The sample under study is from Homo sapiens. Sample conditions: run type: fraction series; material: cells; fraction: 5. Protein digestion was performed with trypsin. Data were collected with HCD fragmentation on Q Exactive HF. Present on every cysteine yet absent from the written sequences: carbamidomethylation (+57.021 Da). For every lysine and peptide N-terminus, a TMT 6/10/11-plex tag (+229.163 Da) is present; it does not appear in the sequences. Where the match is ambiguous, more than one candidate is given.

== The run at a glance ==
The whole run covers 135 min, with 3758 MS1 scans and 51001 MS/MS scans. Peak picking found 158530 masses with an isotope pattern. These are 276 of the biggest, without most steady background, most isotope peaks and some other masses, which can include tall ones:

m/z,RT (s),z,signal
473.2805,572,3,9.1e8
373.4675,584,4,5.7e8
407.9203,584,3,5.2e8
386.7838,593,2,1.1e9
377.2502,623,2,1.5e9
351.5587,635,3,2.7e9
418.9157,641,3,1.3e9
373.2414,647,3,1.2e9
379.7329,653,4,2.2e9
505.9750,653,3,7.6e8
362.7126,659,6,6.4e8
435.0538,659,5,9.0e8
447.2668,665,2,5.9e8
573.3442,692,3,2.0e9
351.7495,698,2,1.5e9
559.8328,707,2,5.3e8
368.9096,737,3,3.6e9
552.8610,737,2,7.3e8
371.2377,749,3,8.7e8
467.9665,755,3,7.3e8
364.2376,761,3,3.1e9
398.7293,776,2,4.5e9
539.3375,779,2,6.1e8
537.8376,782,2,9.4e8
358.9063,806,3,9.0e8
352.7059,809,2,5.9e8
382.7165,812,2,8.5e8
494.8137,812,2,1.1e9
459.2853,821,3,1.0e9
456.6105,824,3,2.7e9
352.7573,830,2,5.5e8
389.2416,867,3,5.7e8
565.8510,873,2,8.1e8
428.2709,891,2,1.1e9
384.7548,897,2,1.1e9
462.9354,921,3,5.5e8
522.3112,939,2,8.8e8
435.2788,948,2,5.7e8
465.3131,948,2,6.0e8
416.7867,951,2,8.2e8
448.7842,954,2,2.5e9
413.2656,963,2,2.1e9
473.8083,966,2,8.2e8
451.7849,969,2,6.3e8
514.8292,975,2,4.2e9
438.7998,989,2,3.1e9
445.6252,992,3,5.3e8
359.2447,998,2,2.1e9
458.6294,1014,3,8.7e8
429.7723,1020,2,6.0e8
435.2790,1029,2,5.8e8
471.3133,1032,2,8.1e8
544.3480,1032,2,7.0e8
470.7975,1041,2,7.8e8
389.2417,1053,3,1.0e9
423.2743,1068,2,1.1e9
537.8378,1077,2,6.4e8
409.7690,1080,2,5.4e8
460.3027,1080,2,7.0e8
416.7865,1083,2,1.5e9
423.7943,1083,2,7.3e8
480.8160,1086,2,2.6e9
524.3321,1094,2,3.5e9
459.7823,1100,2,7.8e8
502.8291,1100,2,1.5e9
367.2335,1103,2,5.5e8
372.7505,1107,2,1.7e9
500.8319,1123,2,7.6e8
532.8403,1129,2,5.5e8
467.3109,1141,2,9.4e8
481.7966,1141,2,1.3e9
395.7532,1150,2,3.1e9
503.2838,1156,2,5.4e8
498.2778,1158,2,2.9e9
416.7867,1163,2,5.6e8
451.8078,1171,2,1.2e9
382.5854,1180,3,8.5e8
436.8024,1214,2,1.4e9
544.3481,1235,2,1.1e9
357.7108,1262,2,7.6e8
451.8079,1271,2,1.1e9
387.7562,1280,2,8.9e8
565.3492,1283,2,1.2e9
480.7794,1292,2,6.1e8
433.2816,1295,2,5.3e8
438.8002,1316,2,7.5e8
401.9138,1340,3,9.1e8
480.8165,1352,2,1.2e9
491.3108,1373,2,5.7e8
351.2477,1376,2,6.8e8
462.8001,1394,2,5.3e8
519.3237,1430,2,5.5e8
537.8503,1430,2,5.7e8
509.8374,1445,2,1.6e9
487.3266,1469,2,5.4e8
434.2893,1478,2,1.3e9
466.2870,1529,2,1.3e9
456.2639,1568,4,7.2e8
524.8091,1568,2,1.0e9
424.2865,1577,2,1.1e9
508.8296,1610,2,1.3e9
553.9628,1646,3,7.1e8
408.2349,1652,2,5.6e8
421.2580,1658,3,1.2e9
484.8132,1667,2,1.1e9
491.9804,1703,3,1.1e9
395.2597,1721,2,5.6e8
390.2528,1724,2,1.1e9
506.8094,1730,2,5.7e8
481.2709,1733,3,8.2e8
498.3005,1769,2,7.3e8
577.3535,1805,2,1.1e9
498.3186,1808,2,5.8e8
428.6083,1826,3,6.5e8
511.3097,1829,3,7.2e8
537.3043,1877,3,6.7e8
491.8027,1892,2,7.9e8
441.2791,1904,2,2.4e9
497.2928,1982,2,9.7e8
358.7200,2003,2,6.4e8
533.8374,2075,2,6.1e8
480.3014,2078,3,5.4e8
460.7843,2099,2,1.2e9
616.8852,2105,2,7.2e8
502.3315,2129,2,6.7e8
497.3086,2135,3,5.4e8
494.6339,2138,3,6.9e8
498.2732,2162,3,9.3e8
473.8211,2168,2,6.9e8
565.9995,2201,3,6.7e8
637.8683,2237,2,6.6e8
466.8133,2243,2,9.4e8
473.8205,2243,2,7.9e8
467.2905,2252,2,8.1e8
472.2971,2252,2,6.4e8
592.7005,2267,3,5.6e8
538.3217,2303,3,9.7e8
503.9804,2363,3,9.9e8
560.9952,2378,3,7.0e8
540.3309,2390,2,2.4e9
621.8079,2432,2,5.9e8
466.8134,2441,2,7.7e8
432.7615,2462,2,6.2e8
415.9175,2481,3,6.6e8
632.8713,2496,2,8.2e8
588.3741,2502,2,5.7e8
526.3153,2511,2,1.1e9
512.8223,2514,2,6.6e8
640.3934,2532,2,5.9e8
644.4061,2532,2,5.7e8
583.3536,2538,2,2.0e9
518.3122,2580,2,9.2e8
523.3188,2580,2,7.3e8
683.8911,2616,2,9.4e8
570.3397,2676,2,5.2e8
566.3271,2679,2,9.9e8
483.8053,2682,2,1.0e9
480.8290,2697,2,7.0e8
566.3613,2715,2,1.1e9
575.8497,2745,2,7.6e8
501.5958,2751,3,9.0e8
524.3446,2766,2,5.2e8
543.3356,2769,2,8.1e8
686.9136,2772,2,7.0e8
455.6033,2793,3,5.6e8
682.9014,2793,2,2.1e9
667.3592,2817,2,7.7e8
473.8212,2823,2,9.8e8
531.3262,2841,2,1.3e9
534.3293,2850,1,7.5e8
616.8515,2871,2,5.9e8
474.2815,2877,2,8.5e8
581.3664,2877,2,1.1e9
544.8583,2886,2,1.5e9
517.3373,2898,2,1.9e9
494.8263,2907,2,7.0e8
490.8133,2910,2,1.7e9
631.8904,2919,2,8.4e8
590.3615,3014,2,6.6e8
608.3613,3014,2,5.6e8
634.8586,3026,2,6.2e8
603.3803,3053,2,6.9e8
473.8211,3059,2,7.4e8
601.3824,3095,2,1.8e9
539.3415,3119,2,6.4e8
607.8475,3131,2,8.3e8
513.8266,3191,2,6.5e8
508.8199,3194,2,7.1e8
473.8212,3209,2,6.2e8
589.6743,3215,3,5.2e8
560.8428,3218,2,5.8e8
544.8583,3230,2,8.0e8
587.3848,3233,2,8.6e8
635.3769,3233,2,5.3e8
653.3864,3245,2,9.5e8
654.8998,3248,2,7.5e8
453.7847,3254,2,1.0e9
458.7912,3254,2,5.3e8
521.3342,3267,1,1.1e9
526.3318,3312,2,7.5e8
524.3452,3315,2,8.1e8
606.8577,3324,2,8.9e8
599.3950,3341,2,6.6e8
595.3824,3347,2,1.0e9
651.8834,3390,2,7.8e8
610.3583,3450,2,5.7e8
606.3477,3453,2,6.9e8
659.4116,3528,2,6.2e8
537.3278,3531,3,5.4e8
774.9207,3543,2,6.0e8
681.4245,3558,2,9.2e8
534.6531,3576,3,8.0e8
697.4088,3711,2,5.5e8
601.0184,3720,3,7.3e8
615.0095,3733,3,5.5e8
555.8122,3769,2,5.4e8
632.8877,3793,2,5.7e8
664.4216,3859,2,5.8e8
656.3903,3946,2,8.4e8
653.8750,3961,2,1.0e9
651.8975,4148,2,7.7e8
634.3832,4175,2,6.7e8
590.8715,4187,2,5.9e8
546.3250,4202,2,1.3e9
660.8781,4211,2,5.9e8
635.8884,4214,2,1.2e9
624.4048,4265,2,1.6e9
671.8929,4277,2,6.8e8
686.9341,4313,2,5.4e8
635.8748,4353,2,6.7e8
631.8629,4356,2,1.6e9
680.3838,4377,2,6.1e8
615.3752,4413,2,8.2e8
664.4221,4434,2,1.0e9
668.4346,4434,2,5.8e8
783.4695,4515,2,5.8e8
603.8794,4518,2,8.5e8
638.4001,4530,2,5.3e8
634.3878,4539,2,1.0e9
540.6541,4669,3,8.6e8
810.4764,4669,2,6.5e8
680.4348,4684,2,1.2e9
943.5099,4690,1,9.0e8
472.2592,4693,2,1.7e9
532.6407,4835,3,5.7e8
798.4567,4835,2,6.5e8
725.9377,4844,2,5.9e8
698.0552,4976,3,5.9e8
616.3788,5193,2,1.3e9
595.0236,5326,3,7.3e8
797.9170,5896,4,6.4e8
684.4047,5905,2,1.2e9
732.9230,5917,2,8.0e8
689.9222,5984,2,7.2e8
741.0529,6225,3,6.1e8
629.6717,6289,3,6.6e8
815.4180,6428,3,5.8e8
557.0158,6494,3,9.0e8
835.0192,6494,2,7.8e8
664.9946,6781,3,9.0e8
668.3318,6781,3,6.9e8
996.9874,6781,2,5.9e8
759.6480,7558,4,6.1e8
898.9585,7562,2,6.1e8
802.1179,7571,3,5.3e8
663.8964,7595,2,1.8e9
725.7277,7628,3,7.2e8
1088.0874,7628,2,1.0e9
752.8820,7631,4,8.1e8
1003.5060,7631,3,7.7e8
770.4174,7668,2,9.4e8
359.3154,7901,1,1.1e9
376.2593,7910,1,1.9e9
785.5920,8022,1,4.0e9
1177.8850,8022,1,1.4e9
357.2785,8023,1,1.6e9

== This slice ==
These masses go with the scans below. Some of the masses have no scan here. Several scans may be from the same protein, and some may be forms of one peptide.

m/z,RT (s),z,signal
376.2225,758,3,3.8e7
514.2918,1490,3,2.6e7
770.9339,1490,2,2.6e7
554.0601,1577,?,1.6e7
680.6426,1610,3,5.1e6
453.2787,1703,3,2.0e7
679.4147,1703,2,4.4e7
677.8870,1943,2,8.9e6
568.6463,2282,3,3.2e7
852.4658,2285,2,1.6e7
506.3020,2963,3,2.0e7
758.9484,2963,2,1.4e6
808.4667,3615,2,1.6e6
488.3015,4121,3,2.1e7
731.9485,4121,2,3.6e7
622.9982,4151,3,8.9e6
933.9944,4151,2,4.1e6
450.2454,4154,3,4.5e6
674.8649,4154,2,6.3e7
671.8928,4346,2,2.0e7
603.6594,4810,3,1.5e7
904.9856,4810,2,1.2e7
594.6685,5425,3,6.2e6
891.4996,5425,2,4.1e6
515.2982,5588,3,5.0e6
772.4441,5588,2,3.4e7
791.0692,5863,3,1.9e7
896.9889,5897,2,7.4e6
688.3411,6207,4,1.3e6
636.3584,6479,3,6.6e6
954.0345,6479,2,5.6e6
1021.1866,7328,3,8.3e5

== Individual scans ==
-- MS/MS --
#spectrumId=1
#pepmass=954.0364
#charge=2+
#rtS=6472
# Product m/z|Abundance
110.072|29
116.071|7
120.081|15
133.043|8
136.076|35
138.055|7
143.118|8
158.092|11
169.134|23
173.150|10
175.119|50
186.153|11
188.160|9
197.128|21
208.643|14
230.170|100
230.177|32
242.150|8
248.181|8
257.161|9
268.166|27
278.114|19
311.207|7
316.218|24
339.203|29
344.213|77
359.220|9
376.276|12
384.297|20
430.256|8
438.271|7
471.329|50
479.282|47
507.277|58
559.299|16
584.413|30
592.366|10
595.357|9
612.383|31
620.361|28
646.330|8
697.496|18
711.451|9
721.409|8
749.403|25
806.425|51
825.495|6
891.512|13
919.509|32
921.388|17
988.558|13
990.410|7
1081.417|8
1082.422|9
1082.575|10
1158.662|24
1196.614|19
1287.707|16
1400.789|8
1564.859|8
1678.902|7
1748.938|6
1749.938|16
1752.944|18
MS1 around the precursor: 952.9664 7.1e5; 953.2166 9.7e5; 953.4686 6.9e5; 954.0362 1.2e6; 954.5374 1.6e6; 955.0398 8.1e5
Fragment matches: [(175.119, "y1 +R"), (612.383, "y6"), (711.451, "y7 +V"), (825.495, "y8 +N"), (988.558, "y9 +Y"), (1158.662, "y11 +GI"), (1287.707, "y12 +E"), (1400.789, "y13 +L"), (344.213, "b1 +N"), (507.277, "b2 +Y"), (620.361, "b3 +L"), (749.403, "b4 +E"), (806.425, "b5 +G"), (919.509, "b6 +I"), (1082.575, "b7 +Y"), (1196.614, "b8 +N"), (158.092, "y1-NH3"), (257.161, "y2-NH3"), (595.357, "y6-NH3"), (316.218, "a1"), (479.282, "a2"), (592.366, "a3"), (721.409, "a4"), (891.512, "a6"), (169.134, "internal VP-CO"), (197.128, "internal VP"), (242.150, "internal VAA"), (268.166, "internal PVA"), (278.114, "internal YN"), (339.203, "internal PVAA"), (438.271, "internal PVAAV"), (136.076, "immonium Y"), (230.170, "cleaved tag")]
Interpretation: NYLEGIYNVPVAAVR - 99%
Source protein: Large ribosomal subunit protein uL23m (MRPL23, Q16540)

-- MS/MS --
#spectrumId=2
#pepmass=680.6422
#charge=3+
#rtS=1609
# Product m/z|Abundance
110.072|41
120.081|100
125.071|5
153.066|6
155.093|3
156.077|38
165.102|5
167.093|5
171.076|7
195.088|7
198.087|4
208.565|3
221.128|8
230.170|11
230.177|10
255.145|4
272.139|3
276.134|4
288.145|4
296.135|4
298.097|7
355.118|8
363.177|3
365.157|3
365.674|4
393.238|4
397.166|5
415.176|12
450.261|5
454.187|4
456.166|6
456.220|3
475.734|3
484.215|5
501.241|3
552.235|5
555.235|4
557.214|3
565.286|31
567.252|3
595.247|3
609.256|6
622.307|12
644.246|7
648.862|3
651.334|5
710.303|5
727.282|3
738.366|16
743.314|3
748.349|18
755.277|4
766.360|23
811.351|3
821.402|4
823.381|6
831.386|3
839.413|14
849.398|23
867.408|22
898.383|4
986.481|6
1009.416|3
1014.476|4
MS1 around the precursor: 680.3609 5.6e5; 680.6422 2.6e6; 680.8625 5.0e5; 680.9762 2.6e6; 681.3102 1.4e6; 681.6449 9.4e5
Fragment matches: [(156.077, "y1 +H"), (255.145, "y2 +V"), (415.176, "y3 +C"), (552.235, "y4 +H"), (609.256, "y5 +G"), (710.303, "y6 +T"), (811.351, "y7 +T"), (898.383, "y8 +S"), (393.238, "b1 +Y"), (565.286, "b3 +GD"), (622.307, "b4 +G"), (766.360, "b6 +GS"), (867.408, "b7 +T"), (1014.476, "b8 +F"), (397.166, "y3-H2O"), (1009.416, "y9-NH3"), (748.349, "b6-H2O"), (849.398, "b7-H2O"), (738.366, "a6"), (839.413, "a7"), (986.481, "a8"), (167.093, "internal GH-CO"), (195.088, "internal GH"), (276.134, "internal FQ"), (296.135, "internal TGH"), (298.097, "internal HC"), (355.118, "internal GHC"), (454.187, "internal GHCV"), (456.166, "internal TGHC"), (110.072, "immonium H"), (120.081, "immonium F"), (230.170, "cleaved tag")]
Interpretation: YGDGGSTFQSTTGHCVH - 99%
Source protein: Heterogeneous nuclear ribonucleoprotein H (HNRNPH1, P31943)

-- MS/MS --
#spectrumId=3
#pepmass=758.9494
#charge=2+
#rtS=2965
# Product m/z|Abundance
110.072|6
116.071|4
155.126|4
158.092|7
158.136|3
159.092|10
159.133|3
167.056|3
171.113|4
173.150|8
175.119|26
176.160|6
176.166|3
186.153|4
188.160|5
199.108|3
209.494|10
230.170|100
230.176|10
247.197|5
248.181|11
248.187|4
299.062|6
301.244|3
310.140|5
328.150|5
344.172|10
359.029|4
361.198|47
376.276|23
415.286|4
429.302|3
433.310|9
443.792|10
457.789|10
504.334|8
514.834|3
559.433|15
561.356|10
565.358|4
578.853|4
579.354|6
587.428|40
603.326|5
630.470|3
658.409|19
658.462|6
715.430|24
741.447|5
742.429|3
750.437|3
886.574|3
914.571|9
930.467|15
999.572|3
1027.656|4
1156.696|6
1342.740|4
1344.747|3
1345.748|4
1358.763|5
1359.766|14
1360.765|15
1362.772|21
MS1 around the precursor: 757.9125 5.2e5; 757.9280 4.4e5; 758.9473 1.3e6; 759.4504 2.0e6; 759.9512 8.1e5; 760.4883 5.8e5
Fragment matches: [(175.119, "y1 +R"), (361.198, "y2 +W"), (603.326, "y4 +IE"), (930.467, "y7 +PTE"), (587.428, "b1 +K"), (914.571, "b4 +PTE"), (457.789, "b4 2+"), (1027.656, "b5 +I"), (1156.696, "b6 +E"), (578.853, "b6 2+"), (158.092, "y1-NH3"), (344.172, "y2-NH3"), (559.433, "a1"), (886.574, "a4"), (750.437, "precursor-NH3 2+"), (310.140, "internal PTE-H2O"), (328.150, "internal PTE"), (159.092, "immonium W"), (230.170, "cleaved tag")]
Interpretation: KPTEIEWR - 98%
Source protein: Large ribosomal subunit protein uL24m (MRPL24, Q96A35)

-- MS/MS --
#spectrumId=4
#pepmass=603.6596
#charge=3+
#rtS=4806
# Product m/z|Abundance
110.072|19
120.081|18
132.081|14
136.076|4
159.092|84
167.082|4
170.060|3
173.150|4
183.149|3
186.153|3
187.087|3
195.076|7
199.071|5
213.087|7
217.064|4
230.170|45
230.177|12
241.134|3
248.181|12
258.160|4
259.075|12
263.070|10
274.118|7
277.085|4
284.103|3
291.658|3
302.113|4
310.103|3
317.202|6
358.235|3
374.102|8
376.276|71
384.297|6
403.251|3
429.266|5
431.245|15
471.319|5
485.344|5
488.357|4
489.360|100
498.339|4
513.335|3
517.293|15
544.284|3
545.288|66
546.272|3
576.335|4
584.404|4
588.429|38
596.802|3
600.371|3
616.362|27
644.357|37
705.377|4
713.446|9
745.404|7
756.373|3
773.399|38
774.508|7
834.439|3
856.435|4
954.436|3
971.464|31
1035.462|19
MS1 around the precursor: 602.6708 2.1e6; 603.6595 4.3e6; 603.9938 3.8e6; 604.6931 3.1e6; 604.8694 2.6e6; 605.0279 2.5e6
Fragment matches: [(376.276, "y1 +K"), (489.360, "y2 +L"), (588.429, "y3 +V"), (774.508, "y4 +W"), (317.202, "b1 +S"), (431.245, "b2 +N"), (545.288, "b3 +N"), (644.357, "b4 +V"), (773.399, "b5 +E"), (1035.462, "b7 +M(+15.99)D"), (756.373, "b5-NH3"), (856.435, "b6-CH4SO"), (971.464, "b7-CH4SO"), (403.251, "a2"), (517.293, "a3"), (616.362, "a4"), (745.404, "a5"), (259.075, "internal EM(+15.99)-H2O"), (263.070, "internal M(+15.99)D"), (274.118, "internal DW-CO"), (277.085, "internal EM(+15.99)"), (302.113, "internal DW"), (159.092, "immonium W"), (230.170, "cleaved tag")]
Interpretation: SNNVEM(+15.99)DWVLK - 99%
Source protein: Heterogeneous nuclear ribonucleoprotein H (HNRNPH1, P31943)

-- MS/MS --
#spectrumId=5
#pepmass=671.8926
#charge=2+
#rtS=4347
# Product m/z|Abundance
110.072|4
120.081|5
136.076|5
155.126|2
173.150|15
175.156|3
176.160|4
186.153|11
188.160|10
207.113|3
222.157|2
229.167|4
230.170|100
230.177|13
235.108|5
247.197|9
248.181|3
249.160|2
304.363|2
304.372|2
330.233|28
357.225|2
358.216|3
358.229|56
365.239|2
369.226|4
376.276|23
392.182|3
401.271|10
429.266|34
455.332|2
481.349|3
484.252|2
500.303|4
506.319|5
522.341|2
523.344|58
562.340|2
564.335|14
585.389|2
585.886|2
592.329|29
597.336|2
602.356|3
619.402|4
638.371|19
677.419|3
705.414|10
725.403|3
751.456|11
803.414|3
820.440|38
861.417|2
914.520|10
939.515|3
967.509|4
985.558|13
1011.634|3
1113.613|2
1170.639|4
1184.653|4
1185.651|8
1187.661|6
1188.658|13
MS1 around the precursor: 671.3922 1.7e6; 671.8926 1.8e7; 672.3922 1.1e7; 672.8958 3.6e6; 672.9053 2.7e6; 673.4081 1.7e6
Fragment matches: [(376.276, "y1 +K"), (523.344, "y2 +F"), (638.371, "y3 +D"), (751.456, "y4 +L"), (914.520, "y5 +Y"), (985.558, "y6 +A"), (358.229, "b1 +Q"), (429.266, "b2 +A"), (592.329, "b3 +Y"), (705.414, "b4 +L"), (820.440, "b5 +D"), (967.509, "b6 +F"), (506.319, "y2-NH3"), (803.414, "b5-NH3"), (330.233, "a1"), (401.271, "a2"), (564.335, "a3"), (677.419, "a4"), (939.515, "a6"), (207.113, "internal AY-CO"), (235.108, "internal AY"), (392.182, "internal YLD"), (120.081, "immonium F"), (136.076, "immonium Y"), (230.170, "cleaved tag")]
Interpretation: QAYLDFK - 99%
Source protein: DnaJ homolog subfamily C member 9 (DNAJC9, Q8WXX5)

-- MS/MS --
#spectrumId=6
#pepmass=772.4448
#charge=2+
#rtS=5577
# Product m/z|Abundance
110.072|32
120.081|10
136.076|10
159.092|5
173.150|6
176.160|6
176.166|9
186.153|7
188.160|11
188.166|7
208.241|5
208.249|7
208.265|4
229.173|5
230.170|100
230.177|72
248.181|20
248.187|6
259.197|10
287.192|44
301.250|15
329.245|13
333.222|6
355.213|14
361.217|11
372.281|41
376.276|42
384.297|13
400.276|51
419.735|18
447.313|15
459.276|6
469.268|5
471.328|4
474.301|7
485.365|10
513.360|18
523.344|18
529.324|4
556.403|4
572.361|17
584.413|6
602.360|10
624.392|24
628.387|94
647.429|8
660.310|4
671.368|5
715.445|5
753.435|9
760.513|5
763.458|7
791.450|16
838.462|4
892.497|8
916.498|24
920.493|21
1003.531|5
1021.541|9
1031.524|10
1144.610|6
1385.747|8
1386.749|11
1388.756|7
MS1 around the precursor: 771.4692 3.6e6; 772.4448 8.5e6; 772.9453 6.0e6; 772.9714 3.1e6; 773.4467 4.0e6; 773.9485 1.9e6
Fragment matches: [(376.276, "y1 +K"), (523.344, "y2 +F"), (624.392, "y3 +T"), (753.435, "y4 +E"), (916.498, "y5 +Y"), (1031.524, "y6 +D"), (1144.610, "y7 +I"), (287.192, "b1 +G"), (400.276, "b2 +L"), (513.360, "b3 +I"), (628.387, "b4 +D"), (791.450, "b5 +Y"), (920.493, "b6 +E"), (1021.541, "b7 +T"), (1003.531, "b7-H2O"), (259.197, "a1"), (372.281, "a2"), (485.365, "a3"), (763.458, "a5"), (892.497, "a6"), (120.081, "immonium F"), (136.076, "immonium Y"), (230.170, "cleaved tag")]
Interpretation: GLIDYETFK - 99%
Source protein: Desmoplakin (DSP, P15924)

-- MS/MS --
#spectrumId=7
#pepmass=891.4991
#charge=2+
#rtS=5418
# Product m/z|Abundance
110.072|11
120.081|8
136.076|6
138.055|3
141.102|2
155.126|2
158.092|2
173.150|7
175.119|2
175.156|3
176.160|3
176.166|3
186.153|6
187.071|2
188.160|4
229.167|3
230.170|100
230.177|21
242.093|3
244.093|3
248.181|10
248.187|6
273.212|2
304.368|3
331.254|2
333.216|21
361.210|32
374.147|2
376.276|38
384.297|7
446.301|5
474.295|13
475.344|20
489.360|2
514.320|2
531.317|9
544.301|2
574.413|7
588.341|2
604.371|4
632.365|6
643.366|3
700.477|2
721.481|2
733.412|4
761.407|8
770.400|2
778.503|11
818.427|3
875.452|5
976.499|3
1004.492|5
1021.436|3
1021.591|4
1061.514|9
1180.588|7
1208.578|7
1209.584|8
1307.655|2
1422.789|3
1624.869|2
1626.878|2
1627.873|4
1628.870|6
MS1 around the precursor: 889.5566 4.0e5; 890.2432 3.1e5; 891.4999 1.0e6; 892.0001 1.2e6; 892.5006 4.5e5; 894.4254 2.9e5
Fragment matches: [(376.276, "y1 +K"), (475.344, "y2 +V"), (574.413, "y3 +V"), (721.481, "y4 +F"), (778.503, "y5 +G"), (1021.591, "y8 +GGE"), (361.210, "b1 +M"), (474.295, "b2 +L"), (531.317, "b3 +G"), (632.365, "b4 +T"), (761.407, "b5 +E"), (818.427, "b6 +G"), (875.452, "b7 +G"), (1004.492, "b8 +E"), (1061.514, "b9 +G"), (1208.578, "b10 +F"), (1307.655, "b11 +V"), (333.216, "a1"), (446.301, "a2"), (604.371, "a4"), (733.412, "a5"), (976.499, "a8"), (1180.588, "a10"), (187.071, "internal EG"), (244.093, "internal EGG"), (120.081, "immonium F"), (230.170, "cleaved tag"), (1209.584, "b10 isotope")]
Interpretation: MLGTEGGEGFVVK - 99%
Source protein: Heterogeneous nuclear ribonucleoprotein H (HNRNPH1, P31943)

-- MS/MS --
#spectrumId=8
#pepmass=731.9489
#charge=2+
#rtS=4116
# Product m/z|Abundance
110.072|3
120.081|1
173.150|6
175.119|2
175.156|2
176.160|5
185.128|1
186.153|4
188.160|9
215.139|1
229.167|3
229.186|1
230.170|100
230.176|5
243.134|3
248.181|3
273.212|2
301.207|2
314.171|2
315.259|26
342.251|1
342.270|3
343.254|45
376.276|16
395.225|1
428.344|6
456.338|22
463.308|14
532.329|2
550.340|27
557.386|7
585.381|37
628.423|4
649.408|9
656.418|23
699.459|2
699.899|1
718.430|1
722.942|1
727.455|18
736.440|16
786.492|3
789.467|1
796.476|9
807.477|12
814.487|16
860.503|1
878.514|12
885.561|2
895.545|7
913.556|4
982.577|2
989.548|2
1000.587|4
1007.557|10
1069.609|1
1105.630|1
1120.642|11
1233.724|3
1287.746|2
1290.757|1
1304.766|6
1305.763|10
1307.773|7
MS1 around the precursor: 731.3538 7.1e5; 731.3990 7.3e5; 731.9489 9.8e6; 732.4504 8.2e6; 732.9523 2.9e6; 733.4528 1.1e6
Fragment matches: [(376.276, "y1 +K"), (463.308, "y2 +S"), (550.340, "y3 +S"), (649.408, "y4 +V"), (736.440, "y5 +S"), (807.477, "y6 +A"), (878.514, "y7 +A"), (1007.557, "y8 +E"), (1120.642, "y9 +L"), (343.254, "b1 +L"), (456.338, "b2 +L"), (585.381, "b3 +E"), (656.418, "b4 +A"), (727.455, "b5 +A"), (814.487, "b6 +S"), (913.556, "b7 +V"), (1000.587, "b8 +S"), (532.329, "y3-H2O"), (718.430, "y5-H2O"), (789.467, "y6-H2O"), (860.503, "y7-H2O"), (989.548, "y8-H2O"), (796.476, "b6-H2O"), (895.545, "b7-H2O"), (982.577, "b8-H2O"), (1069.609, "b9-H2O"), (315.259, "a1"), (428.344, "a2"), (557.386, "a3"), (628.423, "a4"), (699.459, "a5"), (786.492, "a6"), (885.561, "a7"), (722.942, "precursor-H2O 2+"), (215.139, "internal LE-CO"), (243.134, "internal LE"), (314.171, "internal LEA"), (230.170, "cleaved tag")]
Interpretation: LLEAASVSSK - 99%
Source protein: Desmoplakin (DSP, P15924)

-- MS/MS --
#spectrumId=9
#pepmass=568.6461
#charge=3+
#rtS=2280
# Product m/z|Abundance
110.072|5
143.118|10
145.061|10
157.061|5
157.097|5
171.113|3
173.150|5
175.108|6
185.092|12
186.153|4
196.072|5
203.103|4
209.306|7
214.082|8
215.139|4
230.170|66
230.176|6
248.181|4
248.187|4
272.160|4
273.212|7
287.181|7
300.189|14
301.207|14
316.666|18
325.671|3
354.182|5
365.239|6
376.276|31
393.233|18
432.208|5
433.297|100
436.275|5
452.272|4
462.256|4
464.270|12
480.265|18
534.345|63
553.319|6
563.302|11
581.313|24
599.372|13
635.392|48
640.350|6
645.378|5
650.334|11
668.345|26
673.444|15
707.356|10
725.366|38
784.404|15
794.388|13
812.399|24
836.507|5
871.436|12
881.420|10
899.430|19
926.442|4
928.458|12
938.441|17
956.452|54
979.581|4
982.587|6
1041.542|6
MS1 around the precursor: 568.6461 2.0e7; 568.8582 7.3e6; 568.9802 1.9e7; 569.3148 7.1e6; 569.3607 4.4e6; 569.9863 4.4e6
Fragment matches: [(376.276, "y1 +K"), (433.297, "y2 +G"), (534.345, "y3 +T"), (635.392, "y4 +T"), (393.233, "b1 +Y"), (480.265, "b2 +S"), (581.313, "b3 +T"), (668.345, "b4 +S"), (725.366, "b5 +G"), (812.399, "b6 +S"), (899.430, "b7 +S"), (956.452, "b8 +G"), (462.256, "b2-H2O"), (563.302, "b3-H2O"), (650.334, "b4-H2O"), (707.356, "b5-H2O"), (794.388, "b6-H2O"), (881.420, "b7-H2O"), (938.441, "b8-H2O"), (365.239, "a1"), (452.272, "a2"), (553.319, "a3"), (640.350, "a4"), (784.404, "a6"), (871.436, "a7"), (928.458, "a8"), (143.118, "internal GL-CO"), (145.061, "internal SG"), (171.113, "internal GL"), (175.108, "internal TT-CO"), (185.092, "internal TT-H2O"), (203.103, "internal TT"), (215.139, "internal LT"), (272.160, "internal GLT"), (230.170, "cleaved tag")]
Interpretation: YSTSGSSGLTTGK - 99%
Source protein: MICOS complex subunit MIC60 (IMMT, Q16891)

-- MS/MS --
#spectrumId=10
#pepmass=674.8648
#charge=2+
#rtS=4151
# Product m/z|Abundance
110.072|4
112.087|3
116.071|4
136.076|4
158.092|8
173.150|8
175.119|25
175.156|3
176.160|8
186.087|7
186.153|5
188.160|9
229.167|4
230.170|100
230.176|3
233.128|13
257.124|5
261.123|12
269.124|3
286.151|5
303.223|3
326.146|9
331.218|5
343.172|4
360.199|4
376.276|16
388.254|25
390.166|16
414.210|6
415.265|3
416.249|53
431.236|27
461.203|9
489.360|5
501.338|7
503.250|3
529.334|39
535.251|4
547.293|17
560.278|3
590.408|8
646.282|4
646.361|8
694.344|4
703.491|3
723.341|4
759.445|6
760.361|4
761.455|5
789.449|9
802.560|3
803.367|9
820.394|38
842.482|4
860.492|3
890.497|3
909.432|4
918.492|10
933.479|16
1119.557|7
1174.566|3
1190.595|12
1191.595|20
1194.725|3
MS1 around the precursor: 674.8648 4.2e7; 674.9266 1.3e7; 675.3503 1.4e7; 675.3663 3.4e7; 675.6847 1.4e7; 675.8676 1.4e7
Fragment matches: [(175.119, "y1 +R"), (360.199, "y3 +GQ"), (431.236, "y4 +A"), (560.278, "y5 +E"), (723.341, "y6 +Y"), (820.394, "y7 +P"), (933.479, "y8 +L"), (416.249, "b1 +W"), (529.334, "b2 +L"), (789.449, "b4 +PY"), (918.492, "b5 +E"), (158.092, "y1-NH3"), (286.151, "y2-NH3"), (343.172, "y3-NH3"), (414.210, "y4-NH3"), (803.367, "y7-NH3"), (388.254, "a1"), (501.338, "a2"), (761.455, "a4"), (890.497, "a5"), (186.087, "internal GQ"), (233.128, "internal PY-CO"), (257.124, "internal AGQ"), (261.123, "internal PY"), (390.166, "internal PYE"), (461.203, "internal PYEA"), (503.250, "internal LPYE"), (646.282, "internal PYEAGQ"), (112.087, "immonium R-NH3"), (136.076, "immonium Y"), (230.170, "cleaved tag")]
Interpretation: WLPYEAGQR - 99%
Source protein: Desmoplakin (DSP, P15924)

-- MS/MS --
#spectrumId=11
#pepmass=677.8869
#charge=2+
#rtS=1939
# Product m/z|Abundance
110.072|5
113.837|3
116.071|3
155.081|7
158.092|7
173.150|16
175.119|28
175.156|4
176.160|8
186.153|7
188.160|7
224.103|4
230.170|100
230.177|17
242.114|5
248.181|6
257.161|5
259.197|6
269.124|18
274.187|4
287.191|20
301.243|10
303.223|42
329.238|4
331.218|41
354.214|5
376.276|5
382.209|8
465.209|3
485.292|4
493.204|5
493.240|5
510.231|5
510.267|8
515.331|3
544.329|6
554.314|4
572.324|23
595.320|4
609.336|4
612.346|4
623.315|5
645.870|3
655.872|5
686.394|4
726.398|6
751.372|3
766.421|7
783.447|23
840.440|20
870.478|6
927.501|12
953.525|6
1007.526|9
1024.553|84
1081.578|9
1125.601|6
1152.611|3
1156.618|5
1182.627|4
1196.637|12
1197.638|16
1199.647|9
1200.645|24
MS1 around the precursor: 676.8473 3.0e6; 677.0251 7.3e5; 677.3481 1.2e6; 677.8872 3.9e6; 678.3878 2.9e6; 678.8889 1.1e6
Fragment matches: [(175.119, "y1 +R"), (274.187, "y2 +V"), (515.331, "y4 +LQ"), (686.394, "y6 +GN"), (783.447, "y7 +P"), (870.478, "y8 +S"), (927.501, "y9 +G"), (1024.553, "y10 +P"), (331.218, "b1 +T"), (485.292, "b3 +PG"), (572.324, "b4 +S"), (726.398, "b6 +PG"), (840.440, "b7 +N"), (953.525, "b8 +L"), (1081.578, "b9 +Q"), (158.092, "y1-NH3"), (257.161, "y2-NH3"), (612.346, "y5-NH3"), (766.421, "y7-NH3"), (1007.526, "y10-NH3"), (554.314, "b4-H2O"), (303.223, "a1"), (544.329, "a4"), (155.081, "internal PG"), (224.103, "internal PGS-H2O"), (242.114, "internal PGS"), (269.124, "internal PGN"), (382.209, "internal PGNL"), (510.231, "internal PGSPGN"), (510.267, "internal PGNLQ"), (609.336, "internal PGNLQV"), (230.170, "cleaved tag")]
Interpretation: TPGSPGNLQVR - 99%
Source protein: Glutaminyl-peptide cyclotransferase-like protein (QPCTL, Q9NXS2)

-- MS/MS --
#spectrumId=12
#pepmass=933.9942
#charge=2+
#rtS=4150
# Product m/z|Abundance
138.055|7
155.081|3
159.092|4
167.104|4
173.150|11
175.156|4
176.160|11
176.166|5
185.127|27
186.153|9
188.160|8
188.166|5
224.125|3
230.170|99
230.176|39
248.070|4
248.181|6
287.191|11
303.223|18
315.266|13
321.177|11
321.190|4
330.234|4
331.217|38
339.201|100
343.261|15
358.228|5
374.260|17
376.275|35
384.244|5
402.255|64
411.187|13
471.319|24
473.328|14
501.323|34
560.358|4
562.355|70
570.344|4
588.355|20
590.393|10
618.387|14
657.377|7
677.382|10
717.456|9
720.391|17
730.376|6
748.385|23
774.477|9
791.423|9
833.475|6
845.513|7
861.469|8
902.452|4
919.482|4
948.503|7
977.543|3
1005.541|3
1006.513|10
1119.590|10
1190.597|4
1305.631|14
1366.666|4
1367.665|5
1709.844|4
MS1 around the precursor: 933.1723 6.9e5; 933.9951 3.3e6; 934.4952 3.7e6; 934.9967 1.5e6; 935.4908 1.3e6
Fragment matches: [(376.275, "y1 +K"), (562.355, "y2 +W"), (677.382, "y3 +D"), (791.423, "y4 +N"), (919.482, "y5 +Q"), (1006.513, "y6 +S"), (1119.590, "y7 +L"), (1366.666, "y9 +SC"), (331.217, "b1 +T"), (402.255, "b2 +A"), (501.323, "b3 +V"), (588.355, "b4 +S"), (748.385, "b5 +C"), (861.469, "b6 +L"), (948.503, "b7 +S"), (1190.597, "b9 +QN"), (1305.631, "b10 +D"), (902.452, "y5-NH3"), (384.244, "b2-H2O"), (570.344, "b4-H2O"), (730.376, "b5-H2O"), (303.223, "a1"), (374.260, "a2"), (473.328, "a3"), (560.358, "a4"), (720.391, "a5"), (833.475, "a6"), (248.070, "internal SC"), (159.092, "immonium W"), (230.170, "cleaved tag"), (1367.665, "y9 isotope")]
Interpretation: TAVSCLSQNDWK - 99%
Source protein: DCN1-like protein 1 (DCUN1D1, Q96GG9)

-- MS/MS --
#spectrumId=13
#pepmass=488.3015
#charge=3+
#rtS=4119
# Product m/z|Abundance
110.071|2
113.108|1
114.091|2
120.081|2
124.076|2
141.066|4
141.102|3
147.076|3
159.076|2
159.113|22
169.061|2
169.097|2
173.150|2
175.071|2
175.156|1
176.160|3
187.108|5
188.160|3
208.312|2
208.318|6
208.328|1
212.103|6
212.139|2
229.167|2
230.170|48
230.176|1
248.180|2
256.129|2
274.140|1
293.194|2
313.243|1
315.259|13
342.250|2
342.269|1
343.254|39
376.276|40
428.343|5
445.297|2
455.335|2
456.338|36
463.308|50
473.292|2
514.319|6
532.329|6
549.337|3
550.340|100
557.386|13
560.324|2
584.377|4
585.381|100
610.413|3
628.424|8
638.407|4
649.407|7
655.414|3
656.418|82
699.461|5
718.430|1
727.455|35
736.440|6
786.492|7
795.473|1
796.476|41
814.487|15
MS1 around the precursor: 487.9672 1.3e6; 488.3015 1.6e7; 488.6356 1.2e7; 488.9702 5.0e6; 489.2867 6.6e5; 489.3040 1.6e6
Same neutral mass as scan 8, at another charge and at about the same time. Recurring here: that scan's b4, b5, b6, y1, y2, y3, y4 and y5.
Fragment matches: [(376.276, "y1 +K"), (463.308, "y2 +S"), (550.340, "y3 +S"), (649.407, "y4 +V"), (736.440, "y5 +S"), (343.254, "b1 +L"), (456.338, "b2 +L"), (585.381, "b3 +E"), (656.418, "b4 +A"), (727.455, "b5 +A"), (814.487, "b6 +S"), (445.297, "y2-H2O"), (532.329, "y3-H2O"), (718.430, "y5-H2O"), (638.407, "b4-H2O"), (796.476, "b6-H2O"), (315.259, "a1"), (428.343, "a2"), (557.386, "a3"), (628.424, "a4"), (699.461, "a5"), (786.492, "a6"), (141.066, "internal AS-H2O"), (147.076, "internal SS-CO"), (159.076, "internal AS"), (159.113, "internal SV-CO"), (169.097, "internal SV-H2O"), (175.071, "internal SS"), (187.108, "internal SV"), (256.129, "internal SVS-H2O"), (274.140, "internal SVS"), (230.170, "cleaved tag")]
Interpretation: LLEAASVSSK - 99%
Source protein: Desmoplakin (DSP, P15924)

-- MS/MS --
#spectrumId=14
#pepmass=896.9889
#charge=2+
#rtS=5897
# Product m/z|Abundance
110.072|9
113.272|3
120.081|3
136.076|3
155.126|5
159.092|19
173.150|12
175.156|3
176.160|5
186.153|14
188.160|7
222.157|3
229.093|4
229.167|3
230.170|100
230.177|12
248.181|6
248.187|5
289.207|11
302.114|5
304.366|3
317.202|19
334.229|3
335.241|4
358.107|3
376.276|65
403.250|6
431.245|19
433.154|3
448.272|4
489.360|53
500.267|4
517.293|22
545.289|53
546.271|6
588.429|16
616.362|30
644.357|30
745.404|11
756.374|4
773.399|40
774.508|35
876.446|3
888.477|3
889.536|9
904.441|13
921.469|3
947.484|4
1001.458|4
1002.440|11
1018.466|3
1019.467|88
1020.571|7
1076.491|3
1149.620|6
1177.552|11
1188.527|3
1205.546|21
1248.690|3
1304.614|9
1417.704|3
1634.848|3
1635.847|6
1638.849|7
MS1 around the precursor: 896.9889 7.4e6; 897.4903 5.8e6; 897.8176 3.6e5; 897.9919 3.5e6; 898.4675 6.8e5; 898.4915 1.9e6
Compared with scan 4, the neutral mass is about 15.99 Da lighter. Recurring here: that scan's b2, b3, b4, b5, y1, y2, y3 and y4. Shifted by that mass: scan 4's b7 to 1019.467.
Fragment matches: [(376.276, "y1 +K"), (489.360, "y2 +L"), (588.429, "y3 +V"), (774.508, "y4 +W"), (889.536, "y5 +D"), (1020.571, "y6 +M"), (1149.620, "y7 +E"), (1248.690, "y8 +V"), (317.202, "b1 +S"), (431.245, "b2 +N"), (545.289, "b3 +N"), (644.357, "b4 +V"), (773.399, "b5 +E"), (904.441, "b6 +M"), (1019.467, "b7 +D"), (1205.546, "b8 +W"), (1304.614, "b9 +V"), (1417.704, "b10 +L"), (756.374, "b5-NH3"), (1001.458, "b7-H2O"), (1002.440, "b7-NH3"), (1188.527, "b8-NH3"), (289.207, "a1"), (403.250, "a2"), (517.293, "a3"), (616.362, "a4"), (745.404, "a5"), (876.446, "a6"), (1177.552, "a8"), (888.477, "precursor-NH3 2+"), (229.093, "internal NN"), (302.114, "internal DW"), (433.154, "internal MDW"), (159.092, "immonium W"), (230.170, "cleaved tag")]
Interpretation: SNNVEMDWVLK - 99%
Source protein: Heterogeneous nuclear ribonucleoprotein H (HNRNPH1, P31943)

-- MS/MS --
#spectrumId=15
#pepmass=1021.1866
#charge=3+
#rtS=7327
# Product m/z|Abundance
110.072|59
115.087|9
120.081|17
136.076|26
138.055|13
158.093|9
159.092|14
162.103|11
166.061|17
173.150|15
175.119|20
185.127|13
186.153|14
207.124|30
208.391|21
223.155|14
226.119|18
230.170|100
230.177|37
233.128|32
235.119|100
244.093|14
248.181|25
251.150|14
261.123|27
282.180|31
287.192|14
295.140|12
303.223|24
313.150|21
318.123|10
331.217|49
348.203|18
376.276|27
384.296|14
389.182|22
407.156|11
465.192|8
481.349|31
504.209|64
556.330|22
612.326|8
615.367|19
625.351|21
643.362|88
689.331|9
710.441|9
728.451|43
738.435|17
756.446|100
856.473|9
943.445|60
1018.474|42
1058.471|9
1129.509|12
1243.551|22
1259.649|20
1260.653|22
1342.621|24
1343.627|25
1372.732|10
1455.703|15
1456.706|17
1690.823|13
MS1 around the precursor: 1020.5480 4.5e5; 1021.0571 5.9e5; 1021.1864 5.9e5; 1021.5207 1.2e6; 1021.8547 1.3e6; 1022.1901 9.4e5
Fragment matches: [(175.119, "y1 +R"), (943.445, "y7"), (1058.471, "y8 +D"), (1129.509, "y9 +A"), (1243.551, "y10 +N"), (1342.621, "y11 +V"), (1455.703, "y12 +L"), (331.217, "b1 +T"), (556.330, "b3 +PQ"), (643.362, "b4 +S"), (756.446, "b5 +I"), (1259.649, "b9"), (1372.732, "b10 +L"), (158.093, "y1-NH3"), (318.123, "y2-NH3"), (465.192, "y3-NH3"), (625.351, "b4-H2O"), (738.435, "b5-H2O"), (303.223, "a1"), (615.367, "a4"), (728.451, "a5"), (244.093, "internal ADG"), (295.140, "internal PQS-H2O"), (313.150, "internal PQS"), (348.203, "internal LPH"), (389.182, "internal PYQ"), (407.156, "internal YQD"), (504.209, "internal PYQD"), (110.072, "immonium H"), (120.081, "immonium F"), (136.076, "immonium Y"), (230.170, "cleaved tag"), (1260.653, "b9 isotope"), (1343.627, "y11 isotope"), (1456.706, "y12 isotope")]
Interpretation: TPQSIPYQDLPHLVNADGQYLFCR - 99%
Source protein: Monoglyceride lipase (MGLL, Q99685)

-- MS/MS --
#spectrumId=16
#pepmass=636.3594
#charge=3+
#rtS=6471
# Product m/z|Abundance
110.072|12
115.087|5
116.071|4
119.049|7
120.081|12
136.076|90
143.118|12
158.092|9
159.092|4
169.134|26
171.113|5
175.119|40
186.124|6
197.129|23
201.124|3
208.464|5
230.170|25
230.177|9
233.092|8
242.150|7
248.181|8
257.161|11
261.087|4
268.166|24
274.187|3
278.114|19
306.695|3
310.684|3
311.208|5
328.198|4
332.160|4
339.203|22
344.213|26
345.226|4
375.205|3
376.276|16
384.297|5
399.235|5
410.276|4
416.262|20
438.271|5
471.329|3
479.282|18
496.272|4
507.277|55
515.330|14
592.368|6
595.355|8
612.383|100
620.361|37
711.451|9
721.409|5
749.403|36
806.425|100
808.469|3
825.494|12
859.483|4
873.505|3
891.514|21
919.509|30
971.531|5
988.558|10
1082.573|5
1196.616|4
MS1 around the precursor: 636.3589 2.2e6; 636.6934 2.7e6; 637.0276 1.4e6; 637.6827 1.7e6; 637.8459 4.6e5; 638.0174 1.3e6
The same neutral mass as scan 1, in a different charge state and at about the same time. The peaks in common include scan 1's b6, b7, b8, y1, y6, y7, y8 and y9.
Fragment matches: [(175.119, "y1 +R"), (274.187, "y2 +V"), (345.226, "y3 +A"), (416.262, "y4 +A"), (515.330, "y5 +V"), (612.383, "y6 +P"), (306.695, "y6 2+"), (711.451, "y7 +V"), (825.494, "y8 +N"), (988.558, "y9 +Y"), (344.213, "b1 +N"), (507.277, "b2 +Y"), (620.361, "b3 +L"), (749.403, "b4 +E"), (806.425, "b5 +G"), (919.509, "b6 +I"), (1082.573, "b7 +Y"), (1196.616, "b8 +N"), (158.092, "y1-NH3"), (257.161, "y2-NH3"), (328.198, "y3-NH3"), (399.235, "y4-NH3"), (595.355, "y6-NH3"), (808.469, "y8-NH3"), (971.531, "y9-NH3"), (479.282, "a2"), (592.368, "a3"), (721.409, "a4"), (891.514, "a6"), (143.118, "internal GI-CO"), (169.134, "internal VP-CO"), (171.113, "internal GI"), (197.129, "internal VP"), (242.150, "internal VAA"), (268.166, "internal PVA"), (278.114, "internal YN"), (339.203, "internal PVAA"), (438.271, "internal PVAAV"), (136.076, "immonium Y"), (230.170, "cleaved tag")]
Interpretation: NYLEGIYNVPVAAVR - 99%
Source protein: Large ribosomal subunit protein uL23m (MRPL23, Q16540)

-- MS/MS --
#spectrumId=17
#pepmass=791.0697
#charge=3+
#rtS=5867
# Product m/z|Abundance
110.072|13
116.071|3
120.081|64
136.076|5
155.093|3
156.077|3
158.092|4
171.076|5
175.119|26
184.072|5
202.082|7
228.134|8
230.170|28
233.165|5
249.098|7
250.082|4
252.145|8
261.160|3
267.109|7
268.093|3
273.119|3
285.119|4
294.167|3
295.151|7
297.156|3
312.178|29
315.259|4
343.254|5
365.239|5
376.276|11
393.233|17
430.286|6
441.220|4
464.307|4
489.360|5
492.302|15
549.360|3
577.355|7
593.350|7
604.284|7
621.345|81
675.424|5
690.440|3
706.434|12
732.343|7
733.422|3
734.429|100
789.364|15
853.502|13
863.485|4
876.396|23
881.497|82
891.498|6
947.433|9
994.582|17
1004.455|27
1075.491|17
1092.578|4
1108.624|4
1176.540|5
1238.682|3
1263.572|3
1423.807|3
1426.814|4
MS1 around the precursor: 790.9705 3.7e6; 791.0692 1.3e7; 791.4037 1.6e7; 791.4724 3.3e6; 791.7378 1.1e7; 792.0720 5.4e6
Fragment matches: [(175.119, "y1 +R"), (312.178, "y2 +H"), (441.220, "y3 +E"), (604.284, "y4 +Y"), (732.343, "y6 +GA"), (789.364, "y7 +G"), (876.396, "y8 +S"), (947.433, "y9 +A"), (1004.455, "y10 +G"), (1075.491, "y11 +A"), (1176.540, "y12 +T"), (1263.572, "y13 +S"), (393.233, "b1 +Y"), (492.302, "b2 +V"), (621.345, "b3 +E"), (734.429, "b4 +L"), (881.497, "b5 +F"), (994.582, "b6 +L"), (1108.624, "b7 +N"), (158.092, "y1-NH3"), (294.167, "y2-H2O"), (295.151, "y2-NH3"), (863.485, "b5-H2O"), (365.239, "a1"), (464.307, "a2"), (593.350, "a3"), (706.434, "a4"), (853.502, "a5"), (184.072, "internal NS-H2O"), (202.082, "internal NS"), (228.134, "internal LN"), (233.165, "internal LF-CO"), (249.098, "internal EH-H2O"), (261.160, "internal LF"), (267.109, "internal EH"), (273.119, "internal GASG"), (110.072, "immonium H"), (120.081, "immonium F"), (136.076, "immonium Y"), (230.170, "cleaved tag")]
Interpretation: YVELFLNSTAGASGGAYEHR - 99%
Source protein: Heterogeneous nuclear ribonucleoprotein H (HNRNPH1, P31943)

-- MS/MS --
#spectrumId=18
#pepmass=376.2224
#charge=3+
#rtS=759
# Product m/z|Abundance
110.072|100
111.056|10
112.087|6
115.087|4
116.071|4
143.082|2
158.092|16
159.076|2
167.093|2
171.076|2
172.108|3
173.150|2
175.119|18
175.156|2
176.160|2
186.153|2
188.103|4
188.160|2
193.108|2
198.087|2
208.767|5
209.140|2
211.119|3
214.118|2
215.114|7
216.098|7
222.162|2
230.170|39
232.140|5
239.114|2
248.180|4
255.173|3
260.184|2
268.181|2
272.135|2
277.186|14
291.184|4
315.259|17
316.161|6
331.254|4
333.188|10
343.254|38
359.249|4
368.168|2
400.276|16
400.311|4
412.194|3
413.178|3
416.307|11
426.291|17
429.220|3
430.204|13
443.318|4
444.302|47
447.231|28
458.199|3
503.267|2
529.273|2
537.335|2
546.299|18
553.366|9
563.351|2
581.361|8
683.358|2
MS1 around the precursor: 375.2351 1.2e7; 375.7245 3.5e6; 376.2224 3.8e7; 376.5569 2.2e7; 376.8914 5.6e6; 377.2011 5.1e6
Fragment matches: [(175.119, "y1 +R"), (232.140, "y2 +G"), (333.188, "y3 +T"), (447.231, "y4 +N"), (546.299, "y5 +V"), (683.358, "y6 +H"), (343.254, "b1 +L"), (444.302, "b2 +T"), (581.361, "b3 +H"), (291.184, "b3 2+"), (158.092, "y1-NH3"), (215.114, "y2-NH3"), (316.161, "y3-NH3"), (429.220, "y4-H2O"), (430.204, "y4-NH3"), (529.273, "y5-NH3"), (426.291, "b2-H2O"), (563.351, "b3-H2O"), (315.259, "a1"), (416.307, "a2"), (553.366, "a3"), (159.076, "internal TG"), (188.103, "internal NT-CO"), (198.087, "internal NT-H2O"), (211.119, "internal TH-CO"), (214.118, "internal VN"), (216.098, "internal NT"), (239.114, "internal TH"), (110.072, "immonium H"), (112.087, "immonium R-NH3"), (230.170, "cleaved tag")]
Interpretation: LTHVNTGR - 99%
Source protein: Stromal cell-derived factor 2 (SDF2, Q99470)

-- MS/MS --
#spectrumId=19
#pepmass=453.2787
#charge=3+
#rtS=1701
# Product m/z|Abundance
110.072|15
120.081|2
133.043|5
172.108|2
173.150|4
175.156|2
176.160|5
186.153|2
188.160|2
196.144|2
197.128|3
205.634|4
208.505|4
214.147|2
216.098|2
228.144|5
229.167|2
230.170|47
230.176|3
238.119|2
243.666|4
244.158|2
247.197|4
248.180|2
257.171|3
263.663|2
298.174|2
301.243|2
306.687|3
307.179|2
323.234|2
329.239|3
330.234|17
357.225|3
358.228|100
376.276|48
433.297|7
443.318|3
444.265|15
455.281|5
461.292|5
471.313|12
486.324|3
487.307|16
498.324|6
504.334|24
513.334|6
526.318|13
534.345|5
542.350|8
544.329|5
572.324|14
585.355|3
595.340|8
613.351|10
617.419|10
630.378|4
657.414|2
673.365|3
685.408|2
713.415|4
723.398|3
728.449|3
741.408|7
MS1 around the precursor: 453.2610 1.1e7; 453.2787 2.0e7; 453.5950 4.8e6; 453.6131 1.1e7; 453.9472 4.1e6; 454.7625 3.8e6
Fragment matches: [(376.276, "y1 +K"), (504.334, "y2 +Q"), (617.419, "y3 +L"), (358.228, "b1 +Q"), (455.281, "b2 +P"), (526.318, "b3 +A"), (613.351, "b4 +S"), (741.408, "b5 +Q"), (486.324, "y2-H2O"), (487.307, "y2-NH3"), (244.158, "y2-NH3 2+"), (728.449, "y4-NH3"), (595.340, "b4-H2O"), (723.398, "b5-H2O"), (330.234, "a1"), (498.324, "a3"), (585.355, "a4"), (713.415, "a5"), (216.098, "internal SQ"), (230.170, "cleaved tag")]
Interpretation: QPASQLQK - 99%
Source protein: MICOS complex subunit MIC60 (IMMT, Q16891)

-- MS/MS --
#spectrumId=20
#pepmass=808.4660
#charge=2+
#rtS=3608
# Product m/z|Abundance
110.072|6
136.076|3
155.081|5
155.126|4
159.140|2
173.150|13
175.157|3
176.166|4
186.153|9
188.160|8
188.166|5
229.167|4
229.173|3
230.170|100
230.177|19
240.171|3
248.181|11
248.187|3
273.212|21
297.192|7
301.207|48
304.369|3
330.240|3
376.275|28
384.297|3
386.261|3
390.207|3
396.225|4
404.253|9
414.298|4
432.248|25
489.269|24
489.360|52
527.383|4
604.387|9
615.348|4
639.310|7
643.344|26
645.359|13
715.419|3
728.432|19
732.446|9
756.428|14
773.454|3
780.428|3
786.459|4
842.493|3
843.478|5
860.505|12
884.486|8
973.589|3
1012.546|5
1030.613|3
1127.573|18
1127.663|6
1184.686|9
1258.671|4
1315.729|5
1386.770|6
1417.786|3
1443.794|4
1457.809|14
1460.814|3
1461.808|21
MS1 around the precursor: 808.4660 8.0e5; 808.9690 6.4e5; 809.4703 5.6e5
Fragment matches: [(376.275, "y1 +K"), (489.360, "y2 +I"), (604.387, "y3 +D"), (732.446, "y4 +Q"), (860.505, "y5 +Q"), (973.589, "y6 +I"), (1030.613, "y7 +G"), (1127.663, "y8 +P"), (1184.686, "y9 +G"), (1315.729, "y10 +M"), (301.207, "b1 +A"), (432.248, "b2 +M"), (489.269, "b3 +G"), (643.344, "b5 +PG"), (756.428, "b6 +I"), (884.486, "b7 +Q"), (1012.546, "b8 +Q"), (1127.573, "b9 +D"), (715.419, "y4-NH3"), (842.493, "y5-H2O"), (843.478, "y5-NH3"), (273.212, "a1"), (404.253, "a2"), (615.348, "a5"), (728.432, "a6"), (155.081, "internal GP"), (396.225, "internal PGIQ"), (639.310, "internal PGIQQD"), (230.170, "cleaved tag")]
Interpretation: AMGPGIQQDIK - 99%
Source protein: Serine/threonine-protein kinase mTOR (MTOR, P42345)

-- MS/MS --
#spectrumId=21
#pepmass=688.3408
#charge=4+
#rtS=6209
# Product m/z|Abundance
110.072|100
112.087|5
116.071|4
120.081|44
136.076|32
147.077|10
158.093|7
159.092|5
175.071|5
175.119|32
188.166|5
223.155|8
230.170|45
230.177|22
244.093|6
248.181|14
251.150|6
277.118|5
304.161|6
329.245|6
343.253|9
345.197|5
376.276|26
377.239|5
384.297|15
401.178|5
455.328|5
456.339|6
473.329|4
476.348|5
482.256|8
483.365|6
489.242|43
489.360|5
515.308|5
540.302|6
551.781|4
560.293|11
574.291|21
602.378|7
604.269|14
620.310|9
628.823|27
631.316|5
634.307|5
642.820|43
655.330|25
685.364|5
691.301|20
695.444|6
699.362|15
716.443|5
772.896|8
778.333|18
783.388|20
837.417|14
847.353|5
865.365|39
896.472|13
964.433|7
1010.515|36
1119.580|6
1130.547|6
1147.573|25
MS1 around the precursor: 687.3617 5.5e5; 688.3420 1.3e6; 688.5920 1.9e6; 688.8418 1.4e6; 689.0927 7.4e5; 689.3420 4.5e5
Fragment matches: [(175.119, "y1 +R"), (304.161, "y2 +E"), (489.242, "y4 +AN"), (604.269, "y5 +D"), (691.301, "y6 +S"), (778.333, "y7 +S"), (865.365, "y8 +S"), (964.433, "y9 +V"), (377.239, "b1 +F"), (540.302, "b2 +Y"), (655.330, "b3 +D"), (783.388, "b4 +Q"), (896.472, "b5 +L"), (1010.515, "b6 +N"), (1147.573, "b7 +H"), (574.291, "b7 2+"), (642.820, "b8 2+ +H"), (699.362, "b9 2+ +I"), (772.896, "b10 2+ +F"), (837.417, "b11 2+ +E"), (158.093, "y1-NH3"), (401.178, "y3-NH3"), (847.353, "y8-H2O"), (1130.547, "b7-NH3"), (634.307, "b8-NH3 2+"), (1119.580, "a7"), (147.077, "internal SS-CO"), (175.071, "internal SS"), (223.155, "internal HI-CO"), (244.093, "internal DQ"), (251.150, "internal HI"), (277.118, "internal FE"), (110.072, "immonium H"), (112.087, "immonium R-NH3"), (120.081, "immonium F"), (136.076, "immonium Y"), (230.170, "cleaved tag")]
Interpretation: FYDQLNHHIFELVSSSDANER - 99%
Source protein: Serine/threonine-protein kinase mTOR (MTOR, P42345)

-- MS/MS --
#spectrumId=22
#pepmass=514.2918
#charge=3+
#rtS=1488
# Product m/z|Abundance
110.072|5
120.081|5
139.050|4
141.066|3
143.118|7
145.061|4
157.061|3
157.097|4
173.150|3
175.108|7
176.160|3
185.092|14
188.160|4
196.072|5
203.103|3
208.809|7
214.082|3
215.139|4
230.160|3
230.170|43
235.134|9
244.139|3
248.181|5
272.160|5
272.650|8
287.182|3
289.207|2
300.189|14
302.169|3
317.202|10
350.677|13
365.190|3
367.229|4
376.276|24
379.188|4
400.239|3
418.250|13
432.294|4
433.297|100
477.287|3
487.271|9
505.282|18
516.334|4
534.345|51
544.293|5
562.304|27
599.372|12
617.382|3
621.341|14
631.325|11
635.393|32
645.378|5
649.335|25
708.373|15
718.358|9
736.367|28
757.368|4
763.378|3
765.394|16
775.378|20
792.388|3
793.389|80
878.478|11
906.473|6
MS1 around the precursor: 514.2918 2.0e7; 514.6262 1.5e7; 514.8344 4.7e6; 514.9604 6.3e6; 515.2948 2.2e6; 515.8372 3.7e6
Against scan 9, the neutral mass is about 163.06 Da lighter. The peaks in common include that scan's y1, y2, y3 and y4. Moved by the same mass: scan 9's b2 to 317.202 (b1 here), b3 to 418.250 (b2 here), b4 to 505.282 (b3 here), b5 to 562.304 (b4 here), b6 to 649.335 (b5 here).
Fragment matches: [(376.276, "y1 +K"), (433.297, "y2 +G"), (534.345, "y3 +T"), (635.393, "y4 +T"), (317.202, "b1 +S"), (418.250, "b2 +T"), (505.282, "b3 +S"), (562.304, "b4 +G"), (649.335, "b5 +S"), (736.367, "b6 +S"), (793.389, "b7 +G"), (906.473, "b8 +L"), (516.334, "y3-H2O"), (617.382, "y4-H2O"), (400.239, "b2-H2O"), (487.271, "b3-H2O"), (544.293, "b4-H2O"), (631.325, "b5-H2O"), (718.358, "b6-H2O"), (775.378, "b7-H2O"), (289.207, "a1"), (477.287, "a3"), (621.341, "a5"), (708.373, "a6"), (765.394, "a7"), (878.478, "a8"), (145.061, "internal SG"), (175.108, "internal TT-CO"), (185.092, "internal TT-H2O"), (203.103, "internal TT"), (215.139, "internal LT"), (272.160, "internal GLT"), (230.170, "cleaved tag")]
Interpretation: STSGSSGLTTGK - 99%
Source protein: MICOS complex subunit MIC60 (IMMT, Q16891)

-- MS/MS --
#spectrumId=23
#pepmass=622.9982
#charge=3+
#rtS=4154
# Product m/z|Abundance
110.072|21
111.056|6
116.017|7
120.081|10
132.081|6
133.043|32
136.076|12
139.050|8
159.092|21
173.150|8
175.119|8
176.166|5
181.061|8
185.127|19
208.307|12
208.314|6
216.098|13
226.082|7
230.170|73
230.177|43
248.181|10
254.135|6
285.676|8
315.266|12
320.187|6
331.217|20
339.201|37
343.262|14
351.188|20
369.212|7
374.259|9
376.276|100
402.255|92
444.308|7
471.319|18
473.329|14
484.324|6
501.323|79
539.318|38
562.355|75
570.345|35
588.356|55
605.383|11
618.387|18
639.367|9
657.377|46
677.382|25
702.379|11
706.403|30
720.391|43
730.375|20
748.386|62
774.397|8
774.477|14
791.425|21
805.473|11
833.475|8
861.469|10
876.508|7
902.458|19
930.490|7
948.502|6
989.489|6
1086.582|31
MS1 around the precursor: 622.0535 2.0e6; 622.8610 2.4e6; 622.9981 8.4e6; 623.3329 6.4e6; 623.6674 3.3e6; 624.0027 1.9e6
Same neutral mass as scan 12, at another charge and at about the same time. Recurring here: that scan's b4, b5, b6, b7, y1, y2, y3 and y4.
Fragment matches: [(376.276, "y1 +K"), (562.355, "y2 +W"), (677.382, "y3 +D"), (791.425, "y4 +N"), (331.217, "b1 +T"), (402.255, "b2 +A"), (501.323, "b3 +V"), (588.356, "b4 +S"), (748.386, "b5 +C"), (861.469, "b6 +L"), (948.502, "b7 +S"), (774.397, "y4-NH3"), (902.458, "y5-NH3"), (989.489, "y6-NH3"), (570.345, "b4-H2O"), (730.375, "b5-H2O"), (930.490, "b7-H2O"), (374.259, "a2"), (473.329, "a3"), (720.391, "a5"), (833.475, "a6"), (216.098, "internal SQ"), (133.043, "immonium C(cam)"), (159.092, "immonium W"), (230.170, "cleaved tag")]
Interpretation: TAVSCLSQNDWK - 99%
Source protein: DCN1-like protein 1 (DCUN1D1, Q96GG9)

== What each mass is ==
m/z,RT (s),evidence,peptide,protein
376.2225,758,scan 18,LTHVNTGR,SDF2
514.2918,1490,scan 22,STSGSSGLTTGK,IMMT
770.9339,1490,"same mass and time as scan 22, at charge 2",STSGSSGLTTGK,IMMT
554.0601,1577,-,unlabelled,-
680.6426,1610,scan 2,YGDGGSTFQSTTGHCVH,HNRNPH1
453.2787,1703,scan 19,QPASQLQK,IMMT
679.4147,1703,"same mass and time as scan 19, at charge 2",QPASQLQK,IMMT
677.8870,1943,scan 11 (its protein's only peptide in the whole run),TPGSPGNLQVR,QPCTL (rests on one peptide)
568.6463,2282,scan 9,YSTSGSSGLTTGK,IMMT
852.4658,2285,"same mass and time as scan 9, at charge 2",YSTSGSSGLTTGK,IMMT
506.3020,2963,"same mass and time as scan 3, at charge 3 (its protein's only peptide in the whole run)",KPTEIEWR,MRPL24 (rests on one peptide)
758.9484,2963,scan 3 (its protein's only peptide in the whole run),KPTEIEWR,MRPL24 (rests on one peptide)
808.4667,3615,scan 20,AMGPGIQQDIK,MTOR
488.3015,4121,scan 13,LLEAASVSSK,DSP
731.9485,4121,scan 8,LLEAASVSSK,DSP
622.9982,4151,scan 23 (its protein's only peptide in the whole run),TAVSCLSQNDWK,DCUN1D1 (rests on one peptide)
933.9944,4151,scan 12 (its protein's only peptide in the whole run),TAVSCLSQNDWK,DCUN1D1 (rests on one peptide)
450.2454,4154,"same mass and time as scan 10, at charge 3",WLPYEAGQR,DSP
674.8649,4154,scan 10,WLPYEAGQR,DSP
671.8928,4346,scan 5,QAYLDFK,DNAJC9
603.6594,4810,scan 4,SNNVEM(+15.99)DWVLK,HNRNPH1
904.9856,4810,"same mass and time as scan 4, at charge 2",SNNVEM(+15.99)DWVLK,HNRNPH1
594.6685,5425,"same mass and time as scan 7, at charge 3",MLGTEGGEGFVVK,HNRNPH1
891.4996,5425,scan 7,MLGTEGGEGFVVK,HNRNPH1
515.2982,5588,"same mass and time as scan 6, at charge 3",GLIDYETFK,DSP
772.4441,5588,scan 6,GLIDYETFK,DSP
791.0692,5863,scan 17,YVELFLNSTAGASGGAYEHR,HNRNPH1
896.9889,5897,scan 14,SNNVEMDWVLK,HNRNPH1
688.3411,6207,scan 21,FYDQLNHHIFELVSSSDANER,MTOR
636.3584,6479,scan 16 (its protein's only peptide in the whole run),NYLEGIYNVPVAAVR,MRPL23 (rests on one peptide)
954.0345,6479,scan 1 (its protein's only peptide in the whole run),NYLEGIYNVPVAAVR,MRPL23 (rests on one peptide)
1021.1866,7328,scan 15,TPQSIPYQDLPHLVNADGQYLFCR,MGLL

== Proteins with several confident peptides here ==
- Scans 2, 4, 7, 14 and 17: 4 peptides of Heterogeneous nuclear ribonucleoprotein H (HNRNPH1, P31943). These scans cover residues 2-14, 88-98, 276-292 and 356-375 of its 449 residues.
- Scans 6, 8, 10 and 13: 3 peptides of Desmoplakin (DSP, P15924). These scans cover residues 2486-2494, 2717-2725 and 2802-2811 of its 2871 residues.
- Scans 9, 19 and 22: 3 peptides of MICOS complex subunit MIC60 (IMMT, Q16891). These scans cover residues 33-45 and 123-130 of its 758 residues.
- Scans 20 and 21: 2 peptides of Serine/threonine-protein kinase mTOR (MTOR, P42345). These scans cover residues 63-83 and 492-502 of its 2549 residues.